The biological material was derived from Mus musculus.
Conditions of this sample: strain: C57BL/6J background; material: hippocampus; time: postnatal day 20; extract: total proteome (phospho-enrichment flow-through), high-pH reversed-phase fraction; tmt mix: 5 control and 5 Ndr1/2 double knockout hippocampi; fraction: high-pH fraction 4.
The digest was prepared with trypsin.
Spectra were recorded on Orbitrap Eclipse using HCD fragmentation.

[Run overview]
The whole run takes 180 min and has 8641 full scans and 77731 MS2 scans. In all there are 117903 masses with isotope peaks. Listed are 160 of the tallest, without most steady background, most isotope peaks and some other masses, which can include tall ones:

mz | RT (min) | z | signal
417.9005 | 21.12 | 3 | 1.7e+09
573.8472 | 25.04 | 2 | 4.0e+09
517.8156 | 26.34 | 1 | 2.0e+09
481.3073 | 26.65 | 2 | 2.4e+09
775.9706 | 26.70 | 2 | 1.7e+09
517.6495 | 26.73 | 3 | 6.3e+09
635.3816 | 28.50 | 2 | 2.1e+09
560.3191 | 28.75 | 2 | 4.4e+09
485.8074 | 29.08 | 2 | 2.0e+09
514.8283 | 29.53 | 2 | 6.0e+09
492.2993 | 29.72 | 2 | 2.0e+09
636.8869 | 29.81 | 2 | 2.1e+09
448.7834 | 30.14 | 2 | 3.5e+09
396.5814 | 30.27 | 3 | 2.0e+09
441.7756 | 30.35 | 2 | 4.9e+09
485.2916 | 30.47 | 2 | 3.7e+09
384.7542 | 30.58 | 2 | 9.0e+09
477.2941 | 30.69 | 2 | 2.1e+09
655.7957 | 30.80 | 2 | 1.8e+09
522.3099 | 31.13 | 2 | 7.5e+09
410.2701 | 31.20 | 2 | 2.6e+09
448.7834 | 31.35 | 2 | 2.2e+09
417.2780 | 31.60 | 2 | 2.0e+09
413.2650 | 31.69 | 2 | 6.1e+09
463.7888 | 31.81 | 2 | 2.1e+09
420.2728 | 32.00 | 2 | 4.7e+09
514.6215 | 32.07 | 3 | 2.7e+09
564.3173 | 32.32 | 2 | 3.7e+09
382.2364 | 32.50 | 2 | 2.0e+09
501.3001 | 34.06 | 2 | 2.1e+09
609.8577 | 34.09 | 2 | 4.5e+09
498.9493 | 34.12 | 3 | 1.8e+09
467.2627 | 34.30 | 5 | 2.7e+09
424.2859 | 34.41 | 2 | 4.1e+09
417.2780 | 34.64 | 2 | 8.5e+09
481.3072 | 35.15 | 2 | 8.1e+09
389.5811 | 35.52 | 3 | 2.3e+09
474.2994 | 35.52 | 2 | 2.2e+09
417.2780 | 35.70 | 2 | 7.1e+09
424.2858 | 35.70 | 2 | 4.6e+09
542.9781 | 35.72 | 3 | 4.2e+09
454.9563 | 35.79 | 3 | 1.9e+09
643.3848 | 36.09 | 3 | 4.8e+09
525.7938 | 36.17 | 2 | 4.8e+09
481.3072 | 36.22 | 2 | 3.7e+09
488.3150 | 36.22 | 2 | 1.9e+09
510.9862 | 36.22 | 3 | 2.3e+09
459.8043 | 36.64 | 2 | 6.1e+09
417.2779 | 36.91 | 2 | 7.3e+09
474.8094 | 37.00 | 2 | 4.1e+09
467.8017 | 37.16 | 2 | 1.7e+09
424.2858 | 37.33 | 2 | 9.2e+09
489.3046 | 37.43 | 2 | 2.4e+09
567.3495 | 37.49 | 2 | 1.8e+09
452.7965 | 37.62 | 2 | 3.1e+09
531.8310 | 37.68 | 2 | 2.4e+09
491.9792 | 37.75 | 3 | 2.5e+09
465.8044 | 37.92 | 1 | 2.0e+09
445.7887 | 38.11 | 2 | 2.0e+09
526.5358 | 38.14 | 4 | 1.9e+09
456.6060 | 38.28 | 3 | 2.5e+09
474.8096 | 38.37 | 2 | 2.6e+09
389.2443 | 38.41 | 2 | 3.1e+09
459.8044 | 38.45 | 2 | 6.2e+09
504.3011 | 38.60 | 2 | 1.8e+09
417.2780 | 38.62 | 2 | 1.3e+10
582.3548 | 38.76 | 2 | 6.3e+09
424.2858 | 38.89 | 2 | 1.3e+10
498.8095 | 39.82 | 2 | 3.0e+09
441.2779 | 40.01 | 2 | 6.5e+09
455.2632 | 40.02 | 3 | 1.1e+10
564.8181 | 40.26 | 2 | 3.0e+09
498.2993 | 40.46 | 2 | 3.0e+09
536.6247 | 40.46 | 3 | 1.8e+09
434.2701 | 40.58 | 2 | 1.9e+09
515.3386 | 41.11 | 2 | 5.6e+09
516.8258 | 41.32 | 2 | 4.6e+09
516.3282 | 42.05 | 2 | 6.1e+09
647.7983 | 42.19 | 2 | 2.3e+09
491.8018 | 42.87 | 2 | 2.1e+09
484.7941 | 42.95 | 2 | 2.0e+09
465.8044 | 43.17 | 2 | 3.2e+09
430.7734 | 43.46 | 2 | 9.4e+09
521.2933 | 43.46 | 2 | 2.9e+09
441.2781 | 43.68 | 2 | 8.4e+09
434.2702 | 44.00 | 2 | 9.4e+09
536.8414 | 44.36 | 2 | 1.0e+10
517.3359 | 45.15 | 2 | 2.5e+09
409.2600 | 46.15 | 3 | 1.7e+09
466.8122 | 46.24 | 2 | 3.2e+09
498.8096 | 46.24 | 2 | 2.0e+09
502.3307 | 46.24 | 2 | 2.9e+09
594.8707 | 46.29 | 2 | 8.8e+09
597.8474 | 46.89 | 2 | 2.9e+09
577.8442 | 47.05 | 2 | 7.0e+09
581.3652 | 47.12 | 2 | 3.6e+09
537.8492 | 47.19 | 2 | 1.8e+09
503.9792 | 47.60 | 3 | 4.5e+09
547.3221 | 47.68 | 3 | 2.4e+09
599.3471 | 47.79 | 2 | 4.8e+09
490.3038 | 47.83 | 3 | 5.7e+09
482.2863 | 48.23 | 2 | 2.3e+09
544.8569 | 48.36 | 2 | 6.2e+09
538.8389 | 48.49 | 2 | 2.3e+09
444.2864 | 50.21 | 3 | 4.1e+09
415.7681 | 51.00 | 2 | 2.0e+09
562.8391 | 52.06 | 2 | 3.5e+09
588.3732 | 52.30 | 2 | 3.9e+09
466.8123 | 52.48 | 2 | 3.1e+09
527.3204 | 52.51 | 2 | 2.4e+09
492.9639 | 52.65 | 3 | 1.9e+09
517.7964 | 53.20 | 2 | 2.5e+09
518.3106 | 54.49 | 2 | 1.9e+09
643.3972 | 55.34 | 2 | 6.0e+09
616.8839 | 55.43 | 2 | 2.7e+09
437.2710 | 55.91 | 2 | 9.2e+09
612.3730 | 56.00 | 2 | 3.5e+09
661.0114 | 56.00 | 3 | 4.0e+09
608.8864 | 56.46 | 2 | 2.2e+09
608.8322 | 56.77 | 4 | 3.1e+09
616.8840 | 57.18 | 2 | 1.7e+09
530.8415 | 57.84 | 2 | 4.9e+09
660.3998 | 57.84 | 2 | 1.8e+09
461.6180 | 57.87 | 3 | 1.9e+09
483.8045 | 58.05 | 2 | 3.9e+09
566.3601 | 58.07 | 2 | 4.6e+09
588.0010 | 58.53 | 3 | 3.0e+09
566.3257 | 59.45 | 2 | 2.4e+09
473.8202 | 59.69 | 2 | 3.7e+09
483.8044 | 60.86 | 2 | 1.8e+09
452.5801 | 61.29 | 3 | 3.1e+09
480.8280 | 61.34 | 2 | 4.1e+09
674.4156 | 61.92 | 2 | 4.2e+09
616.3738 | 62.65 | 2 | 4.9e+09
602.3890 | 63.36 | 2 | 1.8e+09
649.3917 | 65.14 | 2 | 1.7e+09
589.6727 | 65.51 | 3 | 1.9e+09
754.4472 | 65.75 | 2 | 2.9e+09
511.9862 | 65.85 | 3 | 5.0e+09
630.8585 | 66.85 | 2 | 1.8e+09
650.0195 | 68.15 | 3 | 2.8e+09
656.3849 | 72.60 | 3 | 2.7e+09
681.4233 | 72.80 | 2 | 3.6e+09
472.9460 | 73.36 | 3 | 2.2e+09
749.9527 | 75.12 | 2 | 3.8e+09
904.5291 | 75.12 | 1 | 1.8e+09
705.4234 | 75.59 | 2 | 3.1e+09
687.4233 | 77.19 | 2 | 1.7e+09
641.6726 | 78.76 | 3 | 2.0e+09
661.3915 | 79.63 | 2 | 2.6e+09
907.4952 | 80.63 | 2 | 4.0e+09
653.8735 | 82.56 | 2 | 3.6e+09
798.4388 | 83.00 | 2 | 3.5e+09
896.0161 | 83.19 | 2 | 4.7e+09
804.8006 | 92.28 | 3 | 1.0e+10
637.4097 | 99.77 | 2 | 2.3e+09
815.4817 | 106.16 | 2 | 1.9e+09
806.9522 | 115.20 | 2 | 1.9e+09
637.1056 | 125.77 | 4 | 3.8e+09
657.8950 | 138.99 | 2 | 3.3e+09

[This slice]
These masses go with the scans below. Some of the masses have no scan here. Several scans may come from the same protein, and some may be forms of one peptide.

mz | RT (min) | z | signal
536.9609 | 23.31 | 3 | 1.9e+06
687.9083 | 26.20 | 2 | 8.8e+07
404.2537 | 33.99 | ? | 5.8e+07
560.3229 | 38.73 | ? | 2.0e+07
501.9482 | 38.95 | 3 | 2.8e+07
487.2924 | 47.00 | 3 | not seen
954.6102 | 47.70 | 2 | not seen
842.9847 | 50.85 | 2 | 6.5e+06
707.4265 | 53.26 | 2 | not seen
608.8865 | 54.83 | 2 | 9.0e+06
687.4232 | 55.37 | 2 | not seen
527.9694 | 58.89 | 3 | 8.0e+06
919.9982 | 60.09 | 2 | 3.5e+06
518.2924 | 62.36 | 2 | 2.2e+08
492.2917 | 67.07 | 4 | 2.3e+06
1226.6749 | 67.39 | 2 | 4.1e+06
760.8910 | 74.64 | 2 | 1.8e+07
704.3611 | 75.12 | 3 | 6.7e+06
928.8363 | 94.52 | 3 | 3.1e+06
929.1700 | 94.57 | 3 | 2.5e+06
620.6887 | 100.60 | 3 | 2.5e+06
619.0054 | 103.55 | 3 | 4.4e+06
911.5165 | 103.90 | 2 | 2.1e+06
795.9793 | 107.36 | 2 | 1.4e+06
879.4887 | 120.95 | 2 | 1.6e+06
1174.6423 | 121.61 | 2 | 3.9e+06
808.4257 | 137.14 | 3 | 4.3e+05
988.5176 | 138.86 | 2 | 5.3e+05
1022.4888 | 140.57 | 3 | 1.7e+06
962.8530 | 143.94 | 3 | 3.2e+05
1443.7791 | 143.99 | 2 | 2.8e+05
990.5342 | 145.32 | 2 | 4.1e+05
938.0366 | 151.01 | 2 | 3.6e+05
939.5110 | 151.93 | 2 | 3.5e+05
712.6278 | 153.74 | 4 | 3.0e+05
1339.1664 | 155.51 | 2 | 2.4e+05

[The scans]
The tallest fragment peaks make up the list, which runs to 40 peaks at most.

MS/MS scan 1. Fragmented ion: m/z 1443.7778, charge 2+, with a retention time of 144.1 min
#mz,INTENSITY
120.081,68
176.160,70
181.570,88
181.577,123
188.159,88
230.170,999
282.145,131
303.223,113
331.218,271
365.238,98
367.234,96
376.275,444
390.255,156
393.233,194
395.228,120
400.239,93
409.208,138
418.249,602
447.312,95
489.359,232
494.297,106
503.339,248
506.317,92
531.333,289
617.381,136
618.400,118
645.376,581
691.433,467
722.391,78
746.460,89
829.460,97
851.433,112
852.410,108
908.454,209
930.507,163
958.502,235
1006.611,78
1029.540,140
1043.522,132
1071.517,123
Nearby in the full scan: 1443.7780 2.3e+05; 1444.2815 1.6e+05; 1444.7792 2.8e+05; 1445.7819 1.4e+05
Interpretation: [+229.1629]-TSINPSEAPPSIVNEDFLQELK[+229.1629] - 0.99
From: Alkyldihydroxyacetonephosphate synthase, peroxisomal (Agps, Q8C0I1)
Marked peaks:
376.275 y1
489.359 y2
618.400 y3
746.460 y4
1006.611 y6
331.218 b1
418.249 b2
531.333 b3
645.376 b4
829.460 b6
958.502 b7
1029.540 b8
400.239 b2-H2O
303.223 a1
390.255 a2
503.339 a3
617.381 a4
930.507 a7
282.145 internal PPS
395.228 internal PPSI
494.297 internal PPSIV
120.081 imm(F)
230.170 intact tag

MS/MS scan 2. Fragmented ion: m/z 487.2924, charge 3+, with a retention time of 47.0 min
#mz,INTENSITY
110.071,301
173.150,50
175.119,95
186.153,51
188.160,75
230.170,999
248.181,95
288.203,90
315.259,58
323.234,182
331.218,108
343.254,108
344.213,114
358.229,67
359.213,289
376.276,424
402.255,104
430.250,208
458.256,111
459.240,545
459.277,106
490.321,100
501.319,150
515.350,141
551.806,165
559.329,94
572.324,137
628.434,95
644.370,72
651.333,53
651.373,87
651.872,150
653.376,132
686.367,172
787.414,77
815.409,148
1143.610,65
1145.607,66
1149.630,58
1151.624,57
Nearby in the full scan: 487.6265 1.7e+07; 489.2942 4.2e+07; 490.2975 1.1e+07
Interpretation: [+229.1629]-NDLNELRK[+229.1629] - 0.99
From: Unconventional myosin-Vb (Myo5b, P21271)
Marked peaks:
376.276 y1
323.234 y3^2
501.319 y6^2
344.213 b1
459.240 b2
572.324 b3
686.367 b4
815.409 b5
515.350 y2-NH3
628.434 y3-NH3
787.414 a5
230.170 intact tag

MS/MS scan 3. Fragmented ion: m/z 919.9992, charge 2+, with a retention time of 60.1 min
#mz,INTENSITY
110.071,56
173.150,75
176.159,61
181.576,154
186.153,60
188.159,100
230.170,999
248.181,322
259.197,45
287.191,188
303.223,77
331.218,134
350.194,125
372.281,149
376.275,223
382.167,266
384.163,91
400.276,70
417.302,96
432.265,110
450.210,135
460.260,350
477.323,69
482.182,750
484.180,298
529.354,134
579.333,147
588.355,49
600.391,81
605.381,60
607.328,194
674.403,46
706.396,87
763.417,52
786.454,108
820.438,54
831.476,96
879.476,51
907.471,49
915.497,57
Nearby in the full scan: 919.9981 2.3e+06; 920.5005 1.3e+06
Interpretation: [+229.1629]-TEFVGGSTPEQTK[+229.1629] - 0.99
From: Autophagy-related protein 2 homolog B (Atg2b, Q80XK6)
Marked peaks:
376.275 y1
477.323 y2
605.381 y3
831.476 y5
331.218 b1
460.260 b2
607.328 b3
706.396 b4
763.417 b5
820.438 b6
907.471 b7
588.355 y3-NH3
915.497 y6-NH3
303.223 a1
432.265 a2
579.333 a3
879.476 a7
230.170 intact tag

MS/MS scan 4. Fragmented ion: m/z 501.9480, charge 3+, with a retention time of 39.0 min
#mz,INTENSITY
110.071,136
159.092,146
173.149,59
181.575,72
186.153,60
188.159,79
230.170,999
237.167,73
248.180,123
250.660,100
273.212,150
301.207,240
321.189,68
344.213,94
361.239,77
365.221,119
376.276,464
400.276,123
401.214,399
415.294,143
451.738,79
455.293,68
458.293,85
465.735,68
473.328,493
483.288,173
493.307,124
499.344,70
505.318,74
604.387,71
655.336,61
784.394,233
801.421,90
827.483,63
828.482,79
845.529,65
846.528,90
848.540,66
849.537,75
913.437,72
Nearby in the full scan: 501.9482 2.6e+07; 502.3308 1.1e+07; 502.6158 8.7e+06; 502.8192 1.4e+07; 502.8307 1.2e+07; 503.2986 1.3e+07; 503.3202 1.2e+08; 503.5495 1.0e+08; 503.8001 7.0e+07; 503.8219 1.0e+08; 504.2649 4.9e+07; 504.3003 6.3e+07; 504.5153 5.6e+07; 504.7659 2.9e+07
Interpretation: [+229.1629]-NRWDETPK[+229.1629] - 0.99
From: Splicing factor 3B subunit 1 (Sf3b1, Q99NB9)
Marked peaks:
376.276 y1
473.328 y2
237.167 y2^2
344.213 b1
250.660 b2^2
801.421 b4
401.214 b4^2
465.735 b5^2
483.288 b2-NH3
784.394 b4-NH3
913.437 b5-NH3
159.092 imm(W)
230.170 intact tag

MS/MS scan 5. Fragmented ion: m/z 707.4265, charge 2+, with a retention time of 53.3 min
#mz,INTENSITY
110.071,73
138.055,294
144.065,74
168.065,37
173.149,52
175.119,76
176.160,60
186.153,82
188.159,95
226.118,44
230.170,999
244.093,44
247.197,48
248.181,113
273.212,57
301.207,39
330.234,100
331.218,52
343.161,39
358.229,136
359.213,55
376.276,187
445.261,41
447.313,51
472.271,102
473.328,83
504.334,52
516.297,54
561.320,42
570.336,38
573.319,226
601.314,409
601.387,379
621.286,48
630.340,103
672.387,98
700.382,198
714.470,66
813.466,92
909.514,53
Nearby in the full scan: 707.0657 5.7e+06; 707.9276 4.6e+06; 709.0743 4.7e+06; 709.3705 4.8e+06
Interpretation: [+229.1629]-QNEVLPGAK[+229.1629] - 0.99
From: Autophagy-related protein 2 homolog B (Atg2b, Q80XK6)
Marked peaks:
376.276 y1
447.313 y2
504.334 y3
601.387 y4
714.470 y5
358.229 b1
472.271 b2
601.314 b3
700.382 b4
813.466 b5
330.234 a1
573.319 a3
672.387 a4
226.118 internal PGA
244.093 internal NE
343.161 internal NEV
230.170 intact tag

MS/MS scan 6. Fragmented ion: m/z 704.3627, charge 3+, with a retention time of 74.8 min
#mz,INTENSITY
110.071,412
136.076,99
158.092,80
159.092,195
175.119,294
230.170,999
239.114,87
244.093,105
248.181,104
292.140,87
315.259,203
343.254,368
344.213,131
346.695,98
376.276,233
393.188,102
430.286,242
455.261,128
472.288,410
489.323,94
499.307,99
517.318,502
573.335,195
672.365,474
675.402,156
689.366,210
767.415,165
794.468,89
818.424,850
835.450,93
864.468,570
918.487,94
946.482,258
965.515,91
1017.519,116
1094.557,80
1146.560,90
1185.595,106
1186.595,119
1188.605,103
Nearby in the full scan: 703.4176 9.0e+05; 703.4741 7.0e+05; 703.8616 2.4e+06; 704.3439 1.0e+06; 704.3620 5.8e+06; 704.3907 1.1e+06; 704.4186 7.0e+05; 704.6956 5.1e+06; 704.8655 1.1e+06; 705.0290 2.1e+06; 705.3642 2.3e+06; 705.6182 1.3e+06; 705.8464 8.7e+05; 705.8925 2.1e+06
Interpretation: [+229.1629]-LSSWDQAETPGHTPSLR - 0.99
From: Splicing factor 3B subunit 1 (Sf3b1, Q99NB9)
Marked peaks:
175.119 y1
472.288 y4
573.335 y5
767.415 y7
864.468 y8
965.515 y9
1094.557 y10
343.254 b1
430.286 b2
517.318 b3
818.424 b5
946.482 b6
1017.519 b7
1146.560 b8
158.092 y1-NH3
455.261 y4-NH3
346.695 y6-H2O^2
499.307 b3-H2O
315.259 a1
489.323 a3
918.487 a6
239.114 internal HT
244.093 internal DQ
292.140 internal PGH
393.188 internal TPGH
110.071 imm(H)
159.092 imm(W)
230.170 intact tag

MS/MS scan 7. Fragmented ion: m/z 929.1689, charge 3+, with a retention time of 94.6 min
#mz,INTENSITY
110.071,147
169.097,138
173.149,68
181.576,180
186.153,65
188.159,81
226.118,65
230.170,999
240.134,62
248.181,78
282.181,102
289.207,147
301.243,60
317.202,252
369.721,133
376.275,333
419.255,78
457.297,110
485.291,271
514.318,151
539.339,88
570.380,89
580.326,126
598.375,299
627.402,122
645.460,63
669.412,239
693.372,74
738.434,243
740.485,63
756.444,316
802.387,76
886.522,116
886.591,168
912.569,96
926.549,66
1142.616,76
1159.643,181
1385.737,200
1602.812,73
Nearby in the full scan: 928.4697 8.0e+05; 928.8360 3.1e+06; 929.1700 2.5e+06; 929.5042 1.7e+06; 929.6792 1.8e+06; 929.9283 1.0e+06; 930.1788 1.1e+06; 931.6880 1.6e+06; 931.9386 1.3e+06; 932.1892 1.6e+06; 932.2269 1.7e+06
Interpretation: [+229.1629]-SPALASVASAVSEPEPQC[+57.0215]ELRK[+229.1629] at M+1 - 0.90
From: Family with sequence similarity 8, member A1 (Fam8a1, Q3URQ4)
Marked peaks:
376.275 y1
645.460 y3
1159.643 y7
580.326 y7^2
1385.737 y9
693.372 y9^2
317.202 b1
485.291 b3
598.375 b4
669.412 b5
756.444 b6
926.549 b8
1142.616 y7-NH3
738.434 b6-H2O
289.207 a1
457.297 a3
570.380 a4
169.097 internal PA
226.118 internal PQ
282.181 internal PAL
230.170 intact tag

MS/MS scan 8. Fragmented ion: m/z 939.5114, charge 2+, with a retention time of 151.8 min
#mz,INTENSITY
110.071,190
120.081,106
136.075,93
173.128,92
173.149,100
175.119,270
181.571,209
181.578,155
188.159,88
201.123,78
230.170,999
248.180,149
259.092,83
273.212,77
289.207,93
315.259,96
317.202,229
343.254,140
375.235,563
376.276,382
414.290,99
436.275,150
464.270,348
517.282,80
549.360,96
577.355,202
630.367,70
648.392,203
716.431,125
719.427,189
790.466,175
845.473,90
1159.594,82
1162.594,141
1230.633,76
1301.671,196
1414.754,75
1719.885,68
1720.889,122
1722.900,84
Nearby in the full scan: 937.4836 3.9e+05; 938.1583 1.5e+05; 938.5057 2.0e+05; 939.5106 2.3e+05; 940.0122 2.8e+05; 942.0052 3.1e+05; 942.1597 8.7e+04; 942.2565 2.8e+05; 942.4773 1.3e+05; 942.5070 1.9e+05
Interpretation: [+229.1629]-SFLAAANEEILDSLR - 0.99
From: Bromodomain PHD finger transcription factor (Bptf, A2A654)
Marked peaks:
175.119 y1
375.235 y3
716.431 y6
845.473 y7
1159.594 y10
1230.633 y11
1301.671 y12
1414.754 y13
317.202 b1
464.270 b2
577.355 b3
648.392 b4
719.427 b5
790.466 b6
1162.594 b9
289.207 a1
436.275 a2
549.360 a3
173.128 internal SL-CO
201.123 internal SL
259.092 internal EE
120.081 imm(F)
230.170 intact tag

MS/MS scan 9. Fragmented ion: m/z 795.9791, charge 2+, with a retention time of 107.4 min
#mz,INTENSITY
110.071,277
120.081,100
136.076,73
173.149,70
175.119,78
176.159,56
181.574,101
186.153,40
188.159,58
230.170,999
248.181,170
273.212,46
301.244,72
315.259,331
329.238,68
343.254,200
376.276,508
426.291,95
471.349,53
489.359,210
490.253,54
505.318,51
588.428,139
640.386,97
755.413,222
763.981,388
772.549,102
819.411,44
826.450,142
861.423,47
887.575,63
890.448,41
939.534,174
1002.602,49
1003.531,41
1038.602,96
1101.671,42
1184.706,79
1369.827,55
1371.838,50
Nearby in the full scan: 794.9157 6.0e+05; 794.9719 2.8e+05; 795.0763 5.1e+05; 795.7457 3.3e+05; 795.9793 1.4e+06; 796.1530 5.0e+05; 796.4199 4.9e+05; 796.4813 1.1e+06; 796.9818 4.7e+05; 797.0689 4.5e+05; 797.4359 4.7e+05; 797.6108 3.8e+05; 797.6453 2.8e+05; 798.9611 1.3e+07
Interpretation: [+229.1629]-IM[+15.9949]VDDAIVIK[+229.1629] - 0.99
From: Autophagy-related protein 2 homolog B (Atg2b, Q80XK6)
Marked peaks:
376.276 y1
489.359 y2
588.428 y3
772.549 y5
887.575 y6
1002.602 y7
1101.671 y8
343.254 b1
819.411 b5
890.448 b6
1003.531 b7
471.349 y2-H2O
1184.706 y9-CH4SO
426.291 b2-CH4SO
640.386 b4-CH4SO
755.413 b5-CH4SO
826.450 b6-CH4SO
939.534 b7-CH4SO
1038.602 b8-CH4SO
315.259 a1
763.981 parent-CH4SO^2
230.170 intact tag

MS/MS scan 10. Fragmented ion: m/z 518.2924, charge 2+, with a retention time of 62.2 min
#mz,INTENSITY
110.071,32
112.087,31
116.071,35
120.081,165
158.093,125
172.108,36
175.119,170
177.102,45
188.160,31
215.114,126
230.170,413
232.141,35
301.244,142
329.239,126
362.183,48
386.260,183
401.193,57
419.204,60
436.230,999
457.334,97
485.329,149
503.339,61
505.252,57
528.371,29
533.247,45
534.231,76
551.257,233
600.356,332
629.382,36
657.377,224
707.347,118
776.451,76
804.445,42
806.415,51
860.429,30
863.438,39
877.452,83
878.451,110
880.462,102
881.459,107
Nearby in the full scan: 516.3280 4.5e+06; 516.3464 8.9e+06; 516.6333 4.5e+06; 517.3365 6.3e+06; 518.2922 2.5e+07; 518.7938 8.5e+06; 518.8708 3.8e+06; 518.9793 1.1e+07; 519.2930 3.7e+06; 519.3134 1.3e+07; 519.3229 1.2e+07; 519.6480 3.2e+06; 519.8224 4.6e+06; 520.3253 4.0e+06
Interpretation: no peptide assigned

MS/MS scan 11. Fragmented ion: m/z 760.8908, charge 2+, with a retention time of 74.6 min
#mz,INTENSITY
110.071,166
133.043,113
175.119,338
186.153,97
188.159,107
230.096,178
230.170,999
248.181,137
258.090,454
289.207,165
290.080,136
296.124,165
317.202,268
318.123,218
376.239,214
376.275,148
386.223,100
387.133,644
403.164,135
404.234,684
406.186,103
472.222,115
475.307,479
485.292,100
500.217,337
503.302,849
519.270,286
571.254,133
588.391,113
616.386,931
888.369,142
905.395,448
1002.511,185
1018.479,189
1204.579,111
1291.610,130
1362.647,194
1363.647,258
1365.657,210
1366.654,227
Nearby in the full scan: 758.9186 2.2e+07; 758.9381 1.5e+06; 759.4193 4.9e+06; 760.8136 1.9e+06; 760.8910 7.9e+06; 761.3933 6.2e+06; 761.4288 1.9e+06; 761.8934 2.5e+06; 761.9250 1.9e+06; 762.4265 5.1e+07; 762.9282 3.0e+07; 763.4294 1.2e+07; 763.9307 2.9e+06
Interpretation: [+229.1629]-SSVLPC[+57.0215]ELAC[+57.0215]R - 0.99
From: Proton-coupled zinc antiporter SLC30A1 (Slc30a1, Q60738)
Marked peaks:
175.119 y1
406.186 y3
519.270 y4
905.395 y7
1018.479 y8
1204.579 y10
317.202 b1
404.234 b2
503.302 b3
616.386 b4
1002.511 b7
318.123 y2-NH3
888.369 y7-NH3
386.223 b2-H2O
485.292 b3-H2O
289.207 a1
376.239 a2
475.307 a3
588.391 a4
230.096 internal PC[+57.0215]-CO
258.090 internal PC[+57.0215]
290.080 internal C[+57.0215]E
387.133 internal PC[+57.0215]E
403.164 internal C[+57.0215]EL
500.217 internal LPC[+57.0215]E
571.254 internal PC[+57.0215]ELA
133.043 imm(C(cam))
230.170 intact tag

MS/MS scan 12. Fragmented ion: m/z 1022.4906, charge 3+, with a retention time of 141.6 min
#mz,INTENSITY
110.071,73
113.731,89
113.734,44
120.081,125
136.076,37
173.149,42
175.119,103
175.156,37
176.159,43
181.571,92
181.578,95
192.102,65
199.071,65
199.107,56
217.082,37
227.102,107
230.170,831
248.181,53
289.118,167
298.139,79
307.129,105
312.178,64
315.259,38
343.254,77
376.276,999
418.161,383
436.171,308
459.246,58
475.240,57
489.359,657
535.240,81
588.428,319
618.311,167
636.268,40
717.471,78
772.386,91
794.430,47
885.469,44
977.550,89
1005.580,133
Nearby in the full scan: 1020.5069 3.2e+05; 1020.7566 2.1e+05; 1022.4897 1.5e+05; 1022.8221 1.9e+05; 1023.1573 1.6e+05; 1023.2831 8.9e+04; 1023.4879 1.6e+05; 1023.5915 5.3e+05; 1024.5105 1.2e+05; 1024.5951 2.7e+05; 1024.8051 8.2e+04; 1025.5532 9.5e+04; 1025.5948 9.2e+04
Interpretation: unidentified

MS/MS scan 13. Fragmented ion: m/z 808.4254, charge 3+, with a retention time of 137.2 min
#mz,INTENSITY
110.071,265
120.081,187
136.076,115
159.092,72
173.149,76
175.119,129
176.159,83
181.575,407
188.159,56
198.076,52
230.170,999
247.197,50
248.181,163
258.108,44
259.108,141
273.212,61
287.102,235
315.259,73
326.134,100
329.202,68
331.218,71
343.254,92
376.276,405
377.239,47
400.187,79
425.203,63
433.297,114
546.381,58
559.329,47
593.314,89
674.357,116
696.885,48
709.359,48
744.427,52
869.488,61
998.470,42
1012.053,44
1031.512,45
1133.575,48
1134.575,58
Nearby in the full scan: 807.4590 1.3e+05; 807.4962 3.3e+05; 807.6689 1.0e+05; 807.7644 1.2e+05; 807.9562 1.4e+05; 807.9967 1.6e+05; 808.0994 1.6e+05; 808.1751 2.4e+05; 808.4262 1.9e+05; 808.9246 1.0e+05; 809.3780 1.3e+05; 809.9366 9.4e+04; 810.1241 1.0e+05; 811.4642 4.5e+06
Interpretation: no peptide assigned

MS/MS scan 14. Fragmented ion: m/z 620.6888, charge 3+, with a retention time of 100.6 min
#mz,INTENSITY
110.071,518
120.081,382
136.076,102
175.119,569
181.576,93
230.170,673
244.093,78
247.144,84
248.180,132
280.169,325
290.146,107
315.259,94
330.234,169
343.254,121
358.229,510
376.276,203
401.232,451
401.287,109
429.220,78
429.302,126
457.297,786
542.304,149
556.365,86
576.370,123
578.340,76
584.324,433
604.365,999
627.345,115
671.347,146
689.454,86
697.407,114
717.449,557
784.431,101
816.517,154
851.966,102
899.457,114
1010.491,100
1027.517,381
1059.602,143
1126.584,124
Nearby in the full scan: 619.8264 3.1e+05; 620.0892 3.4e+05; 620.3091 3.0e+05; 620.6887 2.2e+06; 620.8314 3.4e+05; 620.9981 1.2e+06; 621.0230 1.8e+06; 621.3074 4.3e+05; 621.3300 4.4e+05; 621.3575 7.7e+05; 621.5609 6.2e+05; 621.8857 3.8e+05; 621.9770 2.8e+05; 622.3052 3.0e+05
Interpretation: [+229.1629]-QVFIVQDLEIRDR - 0.99
From: Autophagy-related protein 2 homolog B (Atg2b, Q80XK6)
Marked peaks:
175.119 y1
290.146 y2
280.169 y4^2
401.232 y6^2
358.229 b1
457.297 b2
604.365 b3
717.449 b4
816.517 b5
1059.602 b7
429.220 y3-NH3
542.304 y4-NH3
671.347 y5-NH3
784.431 y6-NH3
899.457 y7-NH3
1027.517 y8-NH3
1126.584 y9-NH3
330.234 a1
429.302 a2
576.370 a3
689.454 a4
244.093 internal QD
247.144 internal VF
120.081 imm(F)
230.170 intact tag

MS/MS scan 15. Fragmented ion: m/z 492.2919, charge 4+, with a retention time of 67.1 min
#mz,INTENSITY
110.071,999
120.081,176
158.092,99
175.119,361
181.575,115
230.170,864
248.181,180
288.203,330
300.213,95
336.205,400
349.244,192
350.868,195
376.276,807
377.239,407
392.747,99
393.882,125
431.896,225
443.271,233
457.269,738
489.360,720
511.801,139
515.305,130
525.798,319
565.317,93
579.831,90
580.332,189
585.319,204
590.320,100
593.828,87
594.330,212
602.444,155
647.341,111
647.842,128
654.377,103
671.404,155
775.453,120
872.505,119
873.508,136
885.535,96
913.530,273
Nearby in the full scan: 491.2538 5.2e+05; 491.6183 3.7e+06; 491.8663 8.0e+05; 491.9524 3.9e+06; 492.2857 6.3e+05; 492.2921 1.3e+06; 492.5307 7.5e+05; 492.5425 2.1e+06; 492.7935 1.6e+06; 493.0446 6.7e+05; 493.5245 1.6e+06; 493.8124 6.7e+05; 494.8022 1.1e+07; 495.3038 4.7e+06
Interpretation: [+229.1629]-RVADLEHENALLK[+229.1629] - 0.99
From: Unconventional myosin-Vb (Myo5b, P21271)
Marked peaks:
376.276 y1
489.360 y2
602.444 y3
671.404 b4
336.205 b4^2
392.747 b5^2
913.530 b6
457.269 b6^2
525.798 b7^2
350.868 b7^3
590.320 b8^2
393.882 b8^3
647.341 b9^2
431.896 b9^3
654.377 b4-NH3
885.535 a6
110.071 imm(H)
230.170 intact tag
647.842 b9^2 13C

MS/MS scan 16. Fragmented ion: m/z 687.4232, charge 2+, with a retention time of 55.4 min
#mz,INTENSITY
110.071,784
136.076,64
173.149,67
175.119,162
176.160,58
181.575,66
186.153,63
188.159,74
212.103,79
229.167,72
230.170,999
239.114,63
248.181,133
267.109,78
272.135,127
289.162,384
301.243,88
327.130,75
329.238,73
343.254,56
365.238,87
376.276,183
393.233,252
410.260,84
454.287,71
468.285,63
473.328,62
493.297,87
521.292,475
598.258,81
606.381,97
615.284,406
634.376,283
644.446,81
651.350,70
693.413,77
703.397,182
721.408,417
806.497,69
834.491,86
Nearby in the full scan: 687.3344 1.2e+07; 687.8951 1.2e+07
Interpretation: [+229.1629]-VVSSAVEPK[+229.1629] - 0.90
From: Bromodomain PHD finger transcription factor (Bptf, A2A654)
Marked peaks:
376.276 y1
473.328 y2
329.238 b1
301.243 a1
230.170 intact tag

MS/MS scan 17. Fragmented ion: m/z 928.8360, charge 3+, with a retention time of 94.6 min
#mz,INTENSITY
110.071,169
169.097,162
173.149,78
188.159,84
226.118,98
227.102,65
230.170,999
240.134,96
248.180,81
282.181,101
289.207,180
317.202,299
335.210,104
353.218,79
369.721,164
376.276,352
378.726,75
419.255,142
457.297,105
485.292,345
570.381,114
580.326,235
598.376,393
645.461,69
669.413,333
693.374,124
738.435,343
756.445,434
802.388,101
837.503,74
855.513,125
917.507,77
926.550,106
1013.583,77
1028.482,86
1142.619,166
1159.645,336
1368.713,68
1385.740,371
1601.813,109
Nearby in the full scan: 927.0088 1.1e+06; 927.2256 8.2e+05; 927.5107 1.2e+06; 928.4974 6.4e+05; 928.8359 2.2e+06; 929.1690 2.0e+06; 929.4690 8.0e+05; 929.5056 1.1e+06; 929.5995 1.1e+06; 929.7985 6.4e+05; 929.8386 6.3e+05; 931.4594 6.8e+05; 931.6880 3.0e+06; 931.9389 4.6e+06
Interpretation: [+229.1629]-SPALASVASAVSEPEPQC[+57.0215]ELRK[+229.1629] - 0.99
From: Family with sequence similarity 8, member A1 (Fam8a1, Q3URQ4)
Marked peaks:
376.276 y1
645.461 y3
1159.645 y7
580.326 y7^2
1385.740 y9
693.374 y9^2
1601.813 y11
317.202 b1
485.292 b3
598.376 b4
669.413 b5
756.445 b6
855.513 b7
926.550 b8
1013.583 b9
917.507 y5-NH3
1142.619 y7-NH3
1368.713 y9-NH3
738.435 b6-H2O
837.503 b7-H2O
289.207 a1
457.297 a3
570.381 a4
169.097 internal PA
226.118 internal PQ
227.102 internal EP
282.181 internal PAL
353.218 internal PALA
230.170 intact tag

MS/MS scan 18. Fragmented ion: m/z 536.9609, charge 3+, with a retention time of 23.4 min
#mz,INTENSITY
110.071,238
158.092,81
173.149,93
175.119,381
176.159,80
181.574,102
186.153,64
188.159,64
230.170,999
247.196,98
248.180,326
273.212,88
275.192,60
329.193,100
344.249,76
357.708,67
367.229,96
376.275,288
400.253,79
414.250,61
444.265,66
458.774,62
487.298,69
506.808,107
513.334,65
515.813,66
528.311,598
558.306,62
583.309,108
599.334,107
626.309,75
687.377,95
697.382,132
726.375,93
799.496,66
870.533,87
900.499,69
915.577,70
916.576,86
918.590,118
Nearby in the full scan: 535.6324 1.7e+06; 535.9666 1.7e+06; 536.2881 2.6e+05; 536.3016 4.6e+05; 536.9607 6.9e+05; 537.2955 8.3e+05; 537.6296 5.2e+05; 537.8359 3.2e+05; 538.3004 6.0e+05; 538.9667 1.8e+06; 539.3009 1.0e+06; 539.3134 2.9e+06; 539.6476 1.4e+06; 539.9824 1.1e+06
Interpretation: [+229.1629]-VDGGSSNSGSRK[+229.1629] - 0.60
From: Death domain-associated protein 6 (Daxx, O35613), if the peptide is right
Marked peaks:
376.275 y1
583.309 y10^2
444.265 b2
558.306 b4
230.170 intact tag

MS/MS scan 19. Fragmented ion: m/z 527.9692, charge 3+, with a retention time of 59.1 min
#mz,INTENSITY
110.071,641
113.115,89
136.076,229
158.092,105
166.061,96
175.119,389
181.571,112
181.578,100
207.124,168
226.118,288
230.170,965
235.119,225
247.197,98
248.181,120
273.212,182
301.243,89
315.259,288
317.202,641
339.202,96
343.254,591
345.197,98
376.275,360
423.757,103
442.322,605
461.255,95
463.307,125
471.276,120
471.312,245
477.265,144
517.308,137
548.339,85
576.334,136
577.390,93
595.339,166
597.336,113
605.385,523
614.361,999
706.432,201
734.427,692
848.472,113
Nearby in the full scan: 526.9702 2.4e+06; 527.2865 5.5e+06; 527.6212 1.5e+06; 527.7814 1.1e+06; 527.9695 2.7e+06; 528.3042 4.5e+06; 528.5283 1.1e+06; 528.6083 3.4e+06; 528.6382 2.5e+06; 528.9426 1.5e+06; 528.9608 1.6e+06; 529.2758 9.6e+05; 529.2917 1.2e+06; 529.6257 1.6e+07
Interpretation: [+229.1629]-IVYEPHPQLTR - 0.99
From: Autophagy-related protein 2 homolog B (Atg2b, Q80XK6)
Marked peaks:
175.119 y1
517.308 y4
614.361 y5
848.472 y7
343.254 b1
442.322 b2
605.385 b3
734.427 b4
158.092 y1-NH3
315.259 a1
577.390 a3
706.432 a4
207.124 internal PH-CO
226.118 internal PQ
235.119 internal PH
339.202 internal PQL
110.071 imm(H)
136.076 imm(Y)
230.170 intact tag

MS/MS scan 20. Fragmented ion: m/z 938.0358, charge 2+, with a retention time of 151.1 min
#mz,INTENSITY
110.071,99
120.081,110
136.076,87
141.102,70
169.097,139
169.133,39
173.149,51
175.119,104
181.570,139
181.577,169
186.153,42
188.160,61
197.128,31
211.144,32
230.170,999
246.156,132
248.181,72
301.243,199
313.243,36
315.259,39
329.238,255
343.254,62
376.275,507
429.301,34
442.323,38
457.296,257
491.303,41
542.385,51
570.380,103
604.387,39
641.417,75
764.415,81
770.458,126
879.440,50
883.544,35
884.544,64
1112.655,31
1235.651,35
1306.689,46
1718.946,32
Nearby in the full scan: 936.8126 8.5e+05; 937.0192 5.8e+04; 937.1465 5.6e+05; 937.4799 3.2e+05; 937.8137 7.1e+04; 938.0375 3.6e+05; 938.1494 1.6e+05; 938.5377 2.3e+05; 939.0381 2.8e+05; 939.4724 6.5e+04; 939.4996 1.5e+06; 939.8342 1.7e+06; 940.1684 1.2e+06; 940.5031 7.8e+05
Interpretation: [+229.1629]-VQLAELIDC[+57.0215]LDK[+229.1629] - 0.99
From: Bromodomain PHD finger transcription factor (Bptf, A2A654)
Marked peaks:
376.275 y1
491.303 y2
604.387 y3
764.415 y4
879.440 y5
329.238 b1
457.296 b2
570.380 b3
641.417 b4
770.458 b5
883.544 b6
301.243 a1
429.301 a2
542.385 a3
230.170 intact tag

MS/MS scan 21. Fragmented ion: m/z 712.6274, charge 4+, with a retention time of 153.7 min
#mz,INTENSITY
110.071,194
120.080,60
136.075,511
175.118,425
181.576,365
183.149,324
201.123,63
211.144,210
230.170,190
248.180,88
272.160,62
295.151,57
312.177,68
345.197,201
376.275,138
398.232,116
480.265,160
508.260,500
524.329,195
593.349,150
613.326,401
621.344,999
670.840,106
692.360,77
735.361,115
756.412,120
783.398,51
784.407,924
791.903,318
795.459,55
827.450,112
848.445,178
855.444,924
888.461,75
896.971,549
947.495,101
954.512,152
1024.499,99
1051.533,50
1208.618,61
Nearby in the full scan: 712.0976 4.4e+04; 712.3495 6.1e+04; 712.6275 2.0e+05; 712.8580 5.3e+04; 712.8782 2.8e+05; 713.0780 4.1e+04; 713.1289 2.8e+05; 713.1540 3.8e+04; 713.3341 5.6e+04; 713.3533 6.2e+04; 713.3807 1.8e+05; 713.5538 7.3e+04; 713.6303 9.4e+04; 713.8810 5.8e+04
Interpretation: [+229.1629]-DYIYAVTPLLEDALMDRDLVHR - 0.99
From: Splicing factor 3B subunit 1 (Sf3b1, Q99NB9)
Marked peaks:
175.118 y1
312.177 y2
524.329 y4
795.459 y6
398.232 y6^2
613.326 y10^2
670.840 y11^2
735.361 y12^2
791.903 y13^2
848.445 y14^2
896.971 y15^2
947.495 y16^2
345.197 b1
508.260 b2
621.344 b3
784.407 b4
855.444 b5
954.512 b6
295.151 y2-NH3
1024.499 y8-NH3
1208.618 y10-NH3
888.461 y15-NH3^2
480.265 a2
593.349 a3
756.412 a4
827.450 a5
183.149 internal PL-CO
201.123 internal VT
211.144 internal PL
272.160 internal AVT
110.071 imm(H)
136.075 imm(Y)
230.170 intact tag

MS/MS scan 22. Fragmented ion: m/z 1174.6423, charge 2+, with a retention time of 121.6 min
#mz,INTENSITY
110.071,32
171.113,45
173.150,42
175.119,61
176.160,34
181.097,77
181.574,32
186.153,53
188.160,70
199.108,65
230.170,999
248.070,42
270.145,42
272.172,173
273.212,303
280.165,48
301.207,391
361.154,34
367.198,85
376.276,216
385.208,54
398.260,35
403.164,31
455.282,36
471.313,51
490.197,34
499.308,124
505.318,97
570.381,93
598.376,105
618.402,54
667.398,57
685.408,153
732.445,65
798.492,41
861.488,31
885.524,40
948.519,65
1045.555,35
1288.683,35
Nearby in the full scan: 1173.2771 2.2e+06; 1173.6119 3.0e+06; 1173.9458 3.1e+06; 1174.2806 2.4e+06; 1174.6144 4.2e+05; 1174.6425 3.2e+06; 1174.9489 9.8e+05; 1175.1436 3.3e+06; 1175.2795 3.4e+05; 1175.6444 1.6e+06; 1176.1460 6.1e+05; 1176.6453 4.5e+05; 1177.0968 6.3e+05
Interpretation: [+229.1629]-APTVSISC[+57.0215]LELSENLEK[+229.1629] - 0.99
From: Proton-coupled zinc antiporter SLC30A1 (Slc30a1, Q60738)
Marked peaks:
376.276 y1
505.318 y2
618.402 y3
732.445 y4
861.488 y5
948.519 y6
301.207 b1
398.260 b2
499.308 b3
598.376 b4
685.408 b5
798.492 b6
885.524 b7
1045.555 b8
667.398 b5-H2O
273.212 a1
471.313 a3
570.381 a4
171.113 internal PT-CO
181.097 internal PT-H2O
199.108 internal PT
248.070 internal SC[+57.0215]
361.154 internal ISC[+57.0215]
385.208 internal PTVS
403.164 internal C[+57.0215]LE
490.197 internal SC[+57.0215]LE
230.170 intact tag

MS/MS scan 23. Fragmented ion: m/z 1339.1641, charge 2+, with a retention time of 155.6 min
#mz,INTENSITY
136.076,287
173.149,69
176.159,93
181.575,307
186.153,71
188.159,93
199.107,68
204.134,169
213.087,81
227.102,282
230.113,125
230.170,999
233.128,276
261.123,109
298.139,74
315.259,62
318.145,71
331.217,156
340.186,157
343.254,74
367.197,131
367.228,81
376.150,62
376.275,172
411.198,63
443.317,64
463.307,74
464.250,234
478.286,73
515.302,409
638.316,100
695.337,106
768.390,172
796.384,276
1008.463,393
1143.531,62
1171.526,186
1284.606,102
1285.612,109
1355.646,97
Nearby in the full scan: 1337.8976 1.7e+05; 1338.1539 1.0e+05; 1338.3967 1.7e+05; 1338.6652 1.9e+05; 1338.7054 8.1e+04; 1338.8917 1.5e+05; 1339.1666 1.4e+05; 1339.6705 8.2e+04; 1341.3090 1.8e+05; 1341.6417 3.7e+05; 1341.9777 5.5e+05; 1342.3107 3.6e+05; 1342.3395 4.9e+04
Interpretation: [+229.1629]-LGDPVYDSTITESMDDMLSK[+229.1629] at M+2 - 0.80
From: Glutathione hydrolase 7 (Ggt7, Q99JP7), if the peptide is right
Marked peaks:
376.275 y1
463.307 y2
1284.606 y9
343.254 b1
515.302 b3
315.259 a1
136.076 imm(Y)
230.170 intact tag
1285.612 y9 13C

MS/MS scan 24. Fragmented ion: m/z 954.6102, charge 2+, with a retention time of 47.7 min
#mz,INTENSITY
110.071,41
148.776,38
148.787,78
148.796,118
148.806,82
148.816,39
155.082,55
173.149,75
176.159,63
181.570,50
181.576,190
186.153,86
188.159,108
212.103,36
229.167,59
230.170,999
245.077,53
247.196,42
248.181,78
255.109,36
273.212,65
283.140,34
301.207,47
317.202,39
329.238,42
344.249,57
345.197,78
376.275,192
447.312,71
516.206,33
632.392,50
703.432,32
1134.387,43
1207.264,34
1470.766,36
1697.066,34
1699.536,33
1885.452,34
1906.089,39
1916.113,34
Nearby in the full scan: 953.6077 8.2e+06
Interpretation: none found

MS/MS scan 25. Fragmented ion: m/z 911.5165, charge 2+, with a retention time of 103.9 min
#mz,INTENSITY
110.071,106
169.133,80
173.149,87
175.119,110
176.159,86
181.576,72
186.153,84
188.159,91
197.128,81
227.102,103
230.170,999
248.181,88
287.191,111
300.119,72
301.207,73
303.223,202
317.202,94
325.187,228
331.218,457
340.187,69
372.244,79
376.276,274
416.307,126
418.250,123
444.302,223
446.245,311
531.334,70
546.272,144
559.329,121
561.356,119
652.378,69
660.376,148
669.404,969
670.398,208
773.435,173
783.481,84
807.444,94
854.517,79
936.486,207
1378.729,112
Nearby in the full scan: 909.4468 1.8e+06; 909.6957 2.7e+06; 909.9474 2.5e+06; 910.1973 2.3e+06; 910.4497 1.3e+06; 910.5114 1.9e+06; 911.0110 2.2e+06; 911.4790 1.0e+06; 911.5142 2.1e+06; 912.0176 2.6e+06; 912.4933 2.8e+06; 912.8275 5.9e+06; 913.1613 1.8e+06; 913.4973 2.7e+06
Interpretation: [+229.1629]-TLPEIAPSDPVQIGR - 0.99
From: Autophagy-related protein 2 homolog B (Atg2b, Q80XK6)
Marked peaks:
175.119 y1
669.404 y6
1378.729 y13
331.218 b1
444.302 b2
670.398 b4
783.481 b5
854.517 b6
303.223 a1
416.307 a2
300.119 internal PSD
325.187 internal PVQ
340.187 internal LPE
230.170 intact tag

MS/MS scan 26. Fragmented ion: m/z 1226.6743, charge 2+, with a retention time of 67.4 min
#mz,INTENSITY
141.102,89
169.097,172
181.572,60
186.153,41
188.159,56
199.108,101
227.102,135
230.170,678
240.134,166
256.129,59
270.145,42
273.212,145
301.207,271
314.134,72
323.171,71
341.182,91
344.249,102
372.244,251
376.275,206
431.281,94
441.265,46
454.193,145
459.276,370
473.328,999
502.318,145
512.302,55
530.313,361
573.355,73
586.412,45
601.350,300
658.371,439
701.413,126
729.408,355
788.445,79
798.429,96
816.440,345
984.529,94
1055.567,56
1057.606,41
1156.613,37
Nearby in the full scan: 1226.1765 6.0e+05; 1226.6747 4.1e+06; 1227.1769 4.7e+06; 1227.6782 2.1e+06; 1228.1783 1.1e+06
Interpretation: [+229.1629]-AASAAGASPAATPAAPESGTIPK[+229.1629] - 0.99
From: Alkyldihydroxyacetonephosphate synthase, peroxisomal (Agps, Q8C0I1)
Marked peaks:
376.275 y1
473.328 y2
586.412 y3
1057.606 y8
301.207 b1
372.244 b2
459.276 b3
530.313 b4
601.350 b5
658.371 b6
729.408 b7
816.440 b8
984.529 b10
1055.567 b11
1156.613 b12
441.265 b3-H2O
512.302 b4-H2O
798.429 b8-H2O
273.212 a1
344.249 a2
431.281 a3
502.318 a4
573.355 a5
701.413 a7
788.445 a8
141.102 internal PA-CO
169.097 internal PA
199.108 internal TP
227.102 internal PE
240.134 internal PAA
256.129 internal ASP
270.145 internal ATP
314.134 internal PES
341.182 internal PAAT
230.170 intact tag

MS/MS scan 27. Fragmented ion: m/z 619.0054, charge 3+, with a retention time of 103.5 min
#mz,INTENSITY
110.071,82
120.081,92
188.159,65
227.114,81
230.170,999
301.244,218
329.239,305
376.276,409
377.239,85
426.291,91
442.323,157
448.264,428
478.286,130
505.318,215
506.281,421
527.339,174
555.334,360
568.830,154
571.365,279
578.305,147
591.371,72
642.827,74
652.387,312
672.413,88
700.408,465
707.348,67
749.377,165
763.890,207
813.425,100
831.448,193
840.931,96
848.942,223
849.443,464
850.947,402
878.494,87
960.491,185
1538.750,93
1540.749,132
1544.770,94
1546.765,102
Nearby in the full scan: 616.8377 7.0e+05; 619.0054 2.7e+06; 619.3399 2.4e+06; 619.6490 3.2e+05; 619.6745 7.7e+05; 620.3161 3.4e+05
Interpretation: [+229.1629]-VLEEMESRFEK[+229.1629] - 0.99
From: Protein lin-7 homolog C (Lin7c, O88952)
Marked peaks:
376.276 y1
505.318 y2
652.387 y3
448.264 y5^2
578.305 y7^2
642.827 y8^2
707.348 y9^2
763.890 y10^2
329.239 b1
442.323 b2
571.365 b3
700.408 b4
831.448 b5
960.491 b6
878.494 y5-NH3
301.244 a1
672.413 a4
120.081 imm(F)
230.170 intact tag

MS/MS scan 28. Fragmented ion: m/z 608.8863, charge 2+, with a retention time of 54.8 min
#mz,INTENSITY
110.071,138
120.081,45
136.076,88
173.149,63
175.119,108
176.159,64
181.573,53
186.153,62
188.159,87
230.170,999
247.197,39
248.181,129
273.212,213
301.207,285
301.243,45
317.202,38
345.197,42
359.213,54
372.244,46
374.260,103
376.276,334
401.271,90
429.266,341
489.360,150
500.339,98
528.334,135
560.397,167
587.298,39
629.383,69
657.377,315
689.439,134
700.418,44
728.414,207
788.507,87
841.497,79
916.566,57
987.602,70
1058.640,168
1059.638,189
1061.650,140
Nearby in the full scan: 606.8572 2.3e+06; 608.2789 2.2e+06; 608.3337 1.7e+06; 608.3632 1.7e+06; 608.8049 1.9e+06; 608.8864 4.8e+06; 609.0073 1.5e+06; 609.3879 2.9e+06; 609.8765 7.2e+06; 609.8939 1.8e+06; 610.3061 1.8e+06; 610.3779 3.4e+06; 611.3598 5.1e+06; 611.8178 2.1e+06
Interpretation: [+229.1629]-AQVEALK[+229.1629] - 0.99
From: Unconventional myosin-Vb (Myo5b, P21271)
Marked peaks:
376.276 y1
489.360 y2
560.397 y3
689.439 y4
788.507 y5
916.566 y6
301.207 b1
429.266 b2
528.334 b3
657.377 b4
728.414 b5
841.497 b6
273.212 a1
401.271 a2
500.339 a3
629.383 a4
700.418 a5
230.170 intact tag

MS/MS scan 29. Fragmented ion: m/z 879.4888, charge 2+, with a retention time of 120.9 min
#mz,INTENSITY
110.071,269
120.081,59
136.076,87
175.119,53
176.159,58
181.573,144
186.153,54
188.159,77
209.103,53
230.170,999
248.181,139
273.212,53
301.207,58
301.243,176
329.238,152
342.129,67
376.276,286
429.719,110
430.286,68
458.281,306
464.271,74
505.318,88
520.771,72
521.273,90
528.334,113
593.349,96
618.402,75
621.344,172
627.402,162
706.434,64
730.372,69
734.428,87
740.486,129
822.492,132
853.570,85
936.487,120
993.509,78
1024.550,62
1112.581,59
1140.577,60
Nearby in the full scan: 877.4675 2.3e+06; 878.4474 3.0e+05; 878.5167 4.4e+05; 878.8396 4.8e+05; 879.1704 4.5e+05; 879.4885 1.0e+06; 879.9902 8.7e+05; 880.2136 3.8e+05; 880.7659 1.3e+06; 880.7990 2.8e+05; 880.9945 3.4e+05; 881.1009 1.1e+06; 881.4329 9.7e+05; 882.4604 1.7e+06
Interpretation: [+229.1629]-VEYLSDGFLEK[+229.1629] - 0.99
From: Unconventional myosin-Vb (Myo5b, P21271)
Marked peaks:
376.276 y1
505.318 y2
618.402 y3
822.492 y5
1024.550 y7
329.238 b1
458.281 b2
621.344 b3
734.428 b4
936.487 b6
993.509 b7
1140.577 b8
301.243 a1
430.286 a2
593.349 a3
706.434 a4
1112.581 a8
120.081 imm(F)
136.076 imm(Y)
230.170 intact tag

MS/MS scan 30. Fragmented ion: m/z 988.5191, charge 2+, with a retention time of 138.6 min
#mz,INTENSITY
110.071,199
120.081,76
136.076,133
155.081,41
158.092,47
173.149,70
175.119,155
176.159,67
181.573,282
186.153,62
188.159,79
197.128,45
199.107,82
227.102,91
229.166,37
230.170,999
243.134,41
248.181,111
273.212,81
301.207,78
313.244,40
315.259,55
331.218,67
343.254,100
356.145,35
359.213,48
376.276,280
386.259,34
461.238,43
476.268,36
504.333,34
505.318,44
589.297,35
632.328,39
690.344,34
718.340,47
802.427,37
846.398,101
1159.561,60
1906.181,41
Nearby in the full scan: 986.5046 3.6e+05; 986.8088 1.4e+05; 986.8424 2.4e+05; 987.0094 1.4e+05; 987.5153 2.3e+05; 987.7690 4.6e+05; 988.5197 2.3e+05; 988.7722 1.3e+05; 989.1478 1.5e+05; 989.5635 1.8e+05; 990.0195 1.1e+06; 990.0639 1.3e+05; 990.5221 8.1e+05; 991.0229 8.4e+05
Interpretation: [+229.1629]-AC[+57.0215]QEQIEALLESSLR - 0.99
From: G1/S-specific cyclin-D1 (Ccnd1, P25322)
Marked peaks:
175.119 y1
301.207 b1
461.238 b2
589.297 b3
718.340 b4
846.398 b5
1159.561 b8
158.092 y1-NH3
273.212 a1
690.344 a4
230.170 intact tag

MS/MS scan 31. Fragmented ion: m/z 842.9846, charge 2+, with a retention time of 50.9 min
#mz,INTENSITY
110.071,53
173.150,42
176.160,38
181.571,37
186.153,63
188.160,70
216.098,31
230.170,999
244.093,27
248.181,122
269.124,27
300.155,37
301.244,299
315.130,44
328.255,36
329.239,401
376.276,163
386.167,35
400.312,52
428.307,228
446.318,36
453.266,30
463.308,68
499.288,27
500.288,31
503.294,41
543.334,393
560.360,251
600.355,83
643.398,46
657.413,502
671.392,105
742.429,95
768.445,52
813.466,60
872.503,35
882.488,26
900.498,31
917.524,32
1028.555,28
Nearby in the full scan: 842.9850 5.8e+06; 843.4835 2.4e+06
Interpretation: [+229.1629]-VVN[+0.9840]GAAASQPPSK[+229.1629] - 0.99
From: Splicing factor 3B subunit 1 (Sf3b1, Q99NB9)
Marked peaks:
376.276 y1
463.308 y2
560.360 y3
657.413 y4
872.503 y6
329.239 b1
428.307 b2
543.334 b3
600.355 b4
671.392 b5
742.429 b6
813.466 b7
900.498 b8
1028.555 b9
768.445 y5-NH3
882.488 b8-H2O
301.244 a1
400.312 a2
643.398 a5
216.098 internal SQ
244.093 internal N[+0.9840]GA
315.130 internal N[+0.9840]GAA
230.170 intact tag

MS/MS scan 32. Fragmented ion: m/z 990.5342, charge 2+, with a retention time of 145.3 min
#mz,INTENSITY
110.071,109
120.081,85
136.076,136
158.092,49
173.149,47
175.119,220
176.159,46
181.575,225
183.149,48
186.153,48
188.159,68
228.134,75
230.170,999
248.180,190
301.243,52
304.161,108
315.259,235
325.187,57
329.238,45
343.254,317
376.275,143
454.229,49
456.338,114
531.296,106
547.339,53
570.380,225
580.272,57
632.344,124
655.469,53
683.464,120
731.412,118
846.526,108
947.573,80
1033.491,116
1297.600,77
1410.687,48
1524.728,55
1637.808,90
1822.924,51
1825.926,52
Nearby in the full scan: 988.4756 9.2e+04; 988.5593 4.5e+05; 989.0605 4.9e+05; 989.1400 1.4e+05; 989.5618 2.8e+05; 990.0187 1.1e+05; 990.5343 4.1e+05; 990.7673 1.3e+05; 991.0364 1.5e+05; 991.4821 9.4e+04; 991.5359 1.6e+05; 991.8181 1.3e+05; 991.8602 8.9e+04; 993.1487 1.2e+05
Interpretation: [+229.1629]-ILNLYTPLNEFEER - 0.99
From: Unconventional myosin-Vb (Myo5b, P21271)
Marked peaks:
175.119 y1
304.161 y2
580.272 y4
1033.491 y8
1297.600 y10
1410.687 y11
1524.728 y12
1637.808 y13
343.254 b1
456.338 b2
570.380 b3
683.464 b4
846.526 b5
947.573 b6
158.092 y1-NH3
315.259 a1
655.469 a4
228.134 internal LN
325.187 internal PLN
454.229 internal PLNE
120.081 imm(F)
136.076 imm(Y)
230.170 intact tag

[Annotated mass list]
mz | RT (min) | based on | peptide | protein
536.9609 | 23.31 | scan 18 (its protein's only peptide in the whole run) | [+229.1629]-VDGGSSNSGSRK[+229.1629] (uncertain) | Daxx, if the peptide is right (rests on one peptide)
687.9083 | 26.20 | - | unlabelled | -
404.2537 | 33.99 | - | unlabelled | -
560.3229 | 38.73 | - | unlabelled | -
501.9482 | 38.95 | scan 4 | [+229.1629]-NRWDETPK[+229.1629] | Sf3b1
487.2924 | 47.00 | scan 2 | [+229.1629]-NDLNELRK[+229.1629] | Myo5b
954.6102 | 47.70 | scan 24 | unlabelled | -
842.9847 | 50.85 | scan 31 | [+229.1629]-VVN[+0.9840]GAAASQPPSK[+229.1629] | Sf3b1
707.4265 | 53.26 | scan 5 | [+229.1629]-QNEVLPGAK[+229.1629] | Atg2b
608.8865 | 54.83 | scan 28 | [+229.1629]-AQVEALK[+229.1629] | Myo5b
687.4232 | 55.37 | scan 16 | [+229.1629]-VVSSAVEPK[+229.1629] | Bptf
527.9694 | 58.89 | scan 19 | [+229.1629]-IVYEPHPQLTR | Atg2b
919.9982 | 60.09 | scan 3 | [+229.1629]-TEFVGGSTPEQTK[+229.1629] | Atg2b
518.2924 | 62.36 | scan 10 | unlabelled | -
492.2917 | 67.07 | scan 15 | [+229.1629]-RVADLEHENALLK[+229.1629] | Myo5b
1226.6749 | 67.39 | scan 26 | [+229.1629]-AASAAGASPAATPAAPESGTIPK[+229.1629] | Agps
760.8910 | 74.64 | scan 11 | [+229.1629]-SSVLPC[+57.0215]ELAC[+57.0215]R | Slc30a1
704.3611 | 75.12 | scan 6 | [+229.1629]-LSSWDQAETPGHTPSLR | Sf3b1
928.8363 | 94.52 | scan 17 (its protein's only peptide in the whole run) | [+229.1629]-SPALASVASAVSEPEPQC[+57.0215]ELRK[+229.1629] | Fam8a1 (rests on one peptide)
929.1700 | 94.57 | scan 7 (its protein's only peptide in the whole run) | [+229.1629]-SPALASVASAVSEPEPQC[+57.0215]ELRK[+229.1629] at M+1 | Fam8a1 (rests on one peptide)
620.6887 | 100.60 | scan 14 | [+229.1629]-QVFIVQDLEIRDR | Atg2b
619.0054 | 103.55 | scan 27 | [+229.1629]-VLEEMESRFEK[+229.1629] | Lin7c
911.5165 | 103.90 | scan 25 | [+229.1629]-TLPEIAPSDPVQIGR | Atg2b
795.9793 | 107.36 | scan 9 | [+229.1629]-IM[+15.9949]VDDAIVIK[+229.1629] | Atg2b
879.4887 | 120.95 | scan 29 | [+229.1629]-VEYLSDGFLEK[+229.1629] | Myo5b
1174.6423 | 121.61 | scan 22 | [+229.1629]-APTVSISC[+57.0215]LELSENLEK[+229.1629] | Slc30a1
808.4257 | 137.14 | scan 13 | unlabelled | -
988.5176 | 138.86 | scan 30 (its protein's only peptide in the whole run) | [+229.1629]-AC[+57.0215]QEQIEALLESSLR | Ccnd1 (rests on one peptide)
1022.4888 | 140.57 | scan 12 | unlabelled | -
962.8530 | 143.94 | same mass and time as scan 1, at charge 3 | [+229.1629]-TSINPSEAPPSIVNEDFLQELK[+229.1629] | Agps
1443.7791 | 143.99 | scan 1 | [+229.1629]-TSINPSEAPPSIVNEDFLQELK[+229.1629] | Agps
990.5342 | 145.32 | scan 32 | [+229.1629]-ILNLYTPLNEFEER | Myo5b
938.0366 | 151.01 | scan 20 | [+229.1629]-VQLAELIDC[+57.0215]LDK[+229.1629] | Bptf
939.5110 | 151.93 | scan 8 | [+229.1629]-SFLAAANEEILDSLR | Bptf
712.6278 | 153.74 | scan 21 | [+229.1629]-DYIYAVTPLLEDALMDRDLVHR | Sf3b1
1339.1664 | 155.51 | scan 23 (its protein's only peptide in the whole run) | [+229.1629]-LGDPVYDSTITESMDDMLSK[+229.1629] at M+2 (uncertain) | Ggt7, if the peptide is right (rests on one peptide)

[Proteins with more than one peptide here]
- Scans 1 and 26: 2 peptides of Alkyldihydroxyacetonephosphate synthase, peroxisomal (Agps, Q8C0I1). These scans cover residues 50-72 and 135-156 of its 645 residues.
- Scans 2, 15, 28, 29 and 32: 5 peptides of Unconventional myosin-Vb (Myo5b, P21271). These scans cover residues 557-567, 1017-1029, 1210-1217, 1333-1339 and 1745-1758 of its 1818 residues.
- Scans 3, 5, 9, 14, 19 and 25: 6 peptides of Autophagy-related protein 2 homolog B (Atg2b, Q80XK6). These scans cover residues 262-287, 300-308, 790-802, 1511-1520 and 1639-1651 of its 2075 residues.
- Scans 4, 6, 21 and 31: 4 peptides of Splicing factor 3B subunit 1 (Sf3b1, Q99NB9). These scans cover residues 183-195, 215-231, 291-298 and 1164-1185 of its 1304 residues.
- Scans 8, 16 and 20: 3 peptides of Bromodomain PHD finger transcription factor (Bptf, A2A654). These scans cover residues 510-521, 559-573 and 1559-1567 of its 3036 residues.
- Scans 11 and 22: 2 peptides of Proton-coupled zinc antiporter SLC30A1 (Slc30a1, Q60738). These scans cover residues 423-433 and 457-473 of its 503 residues.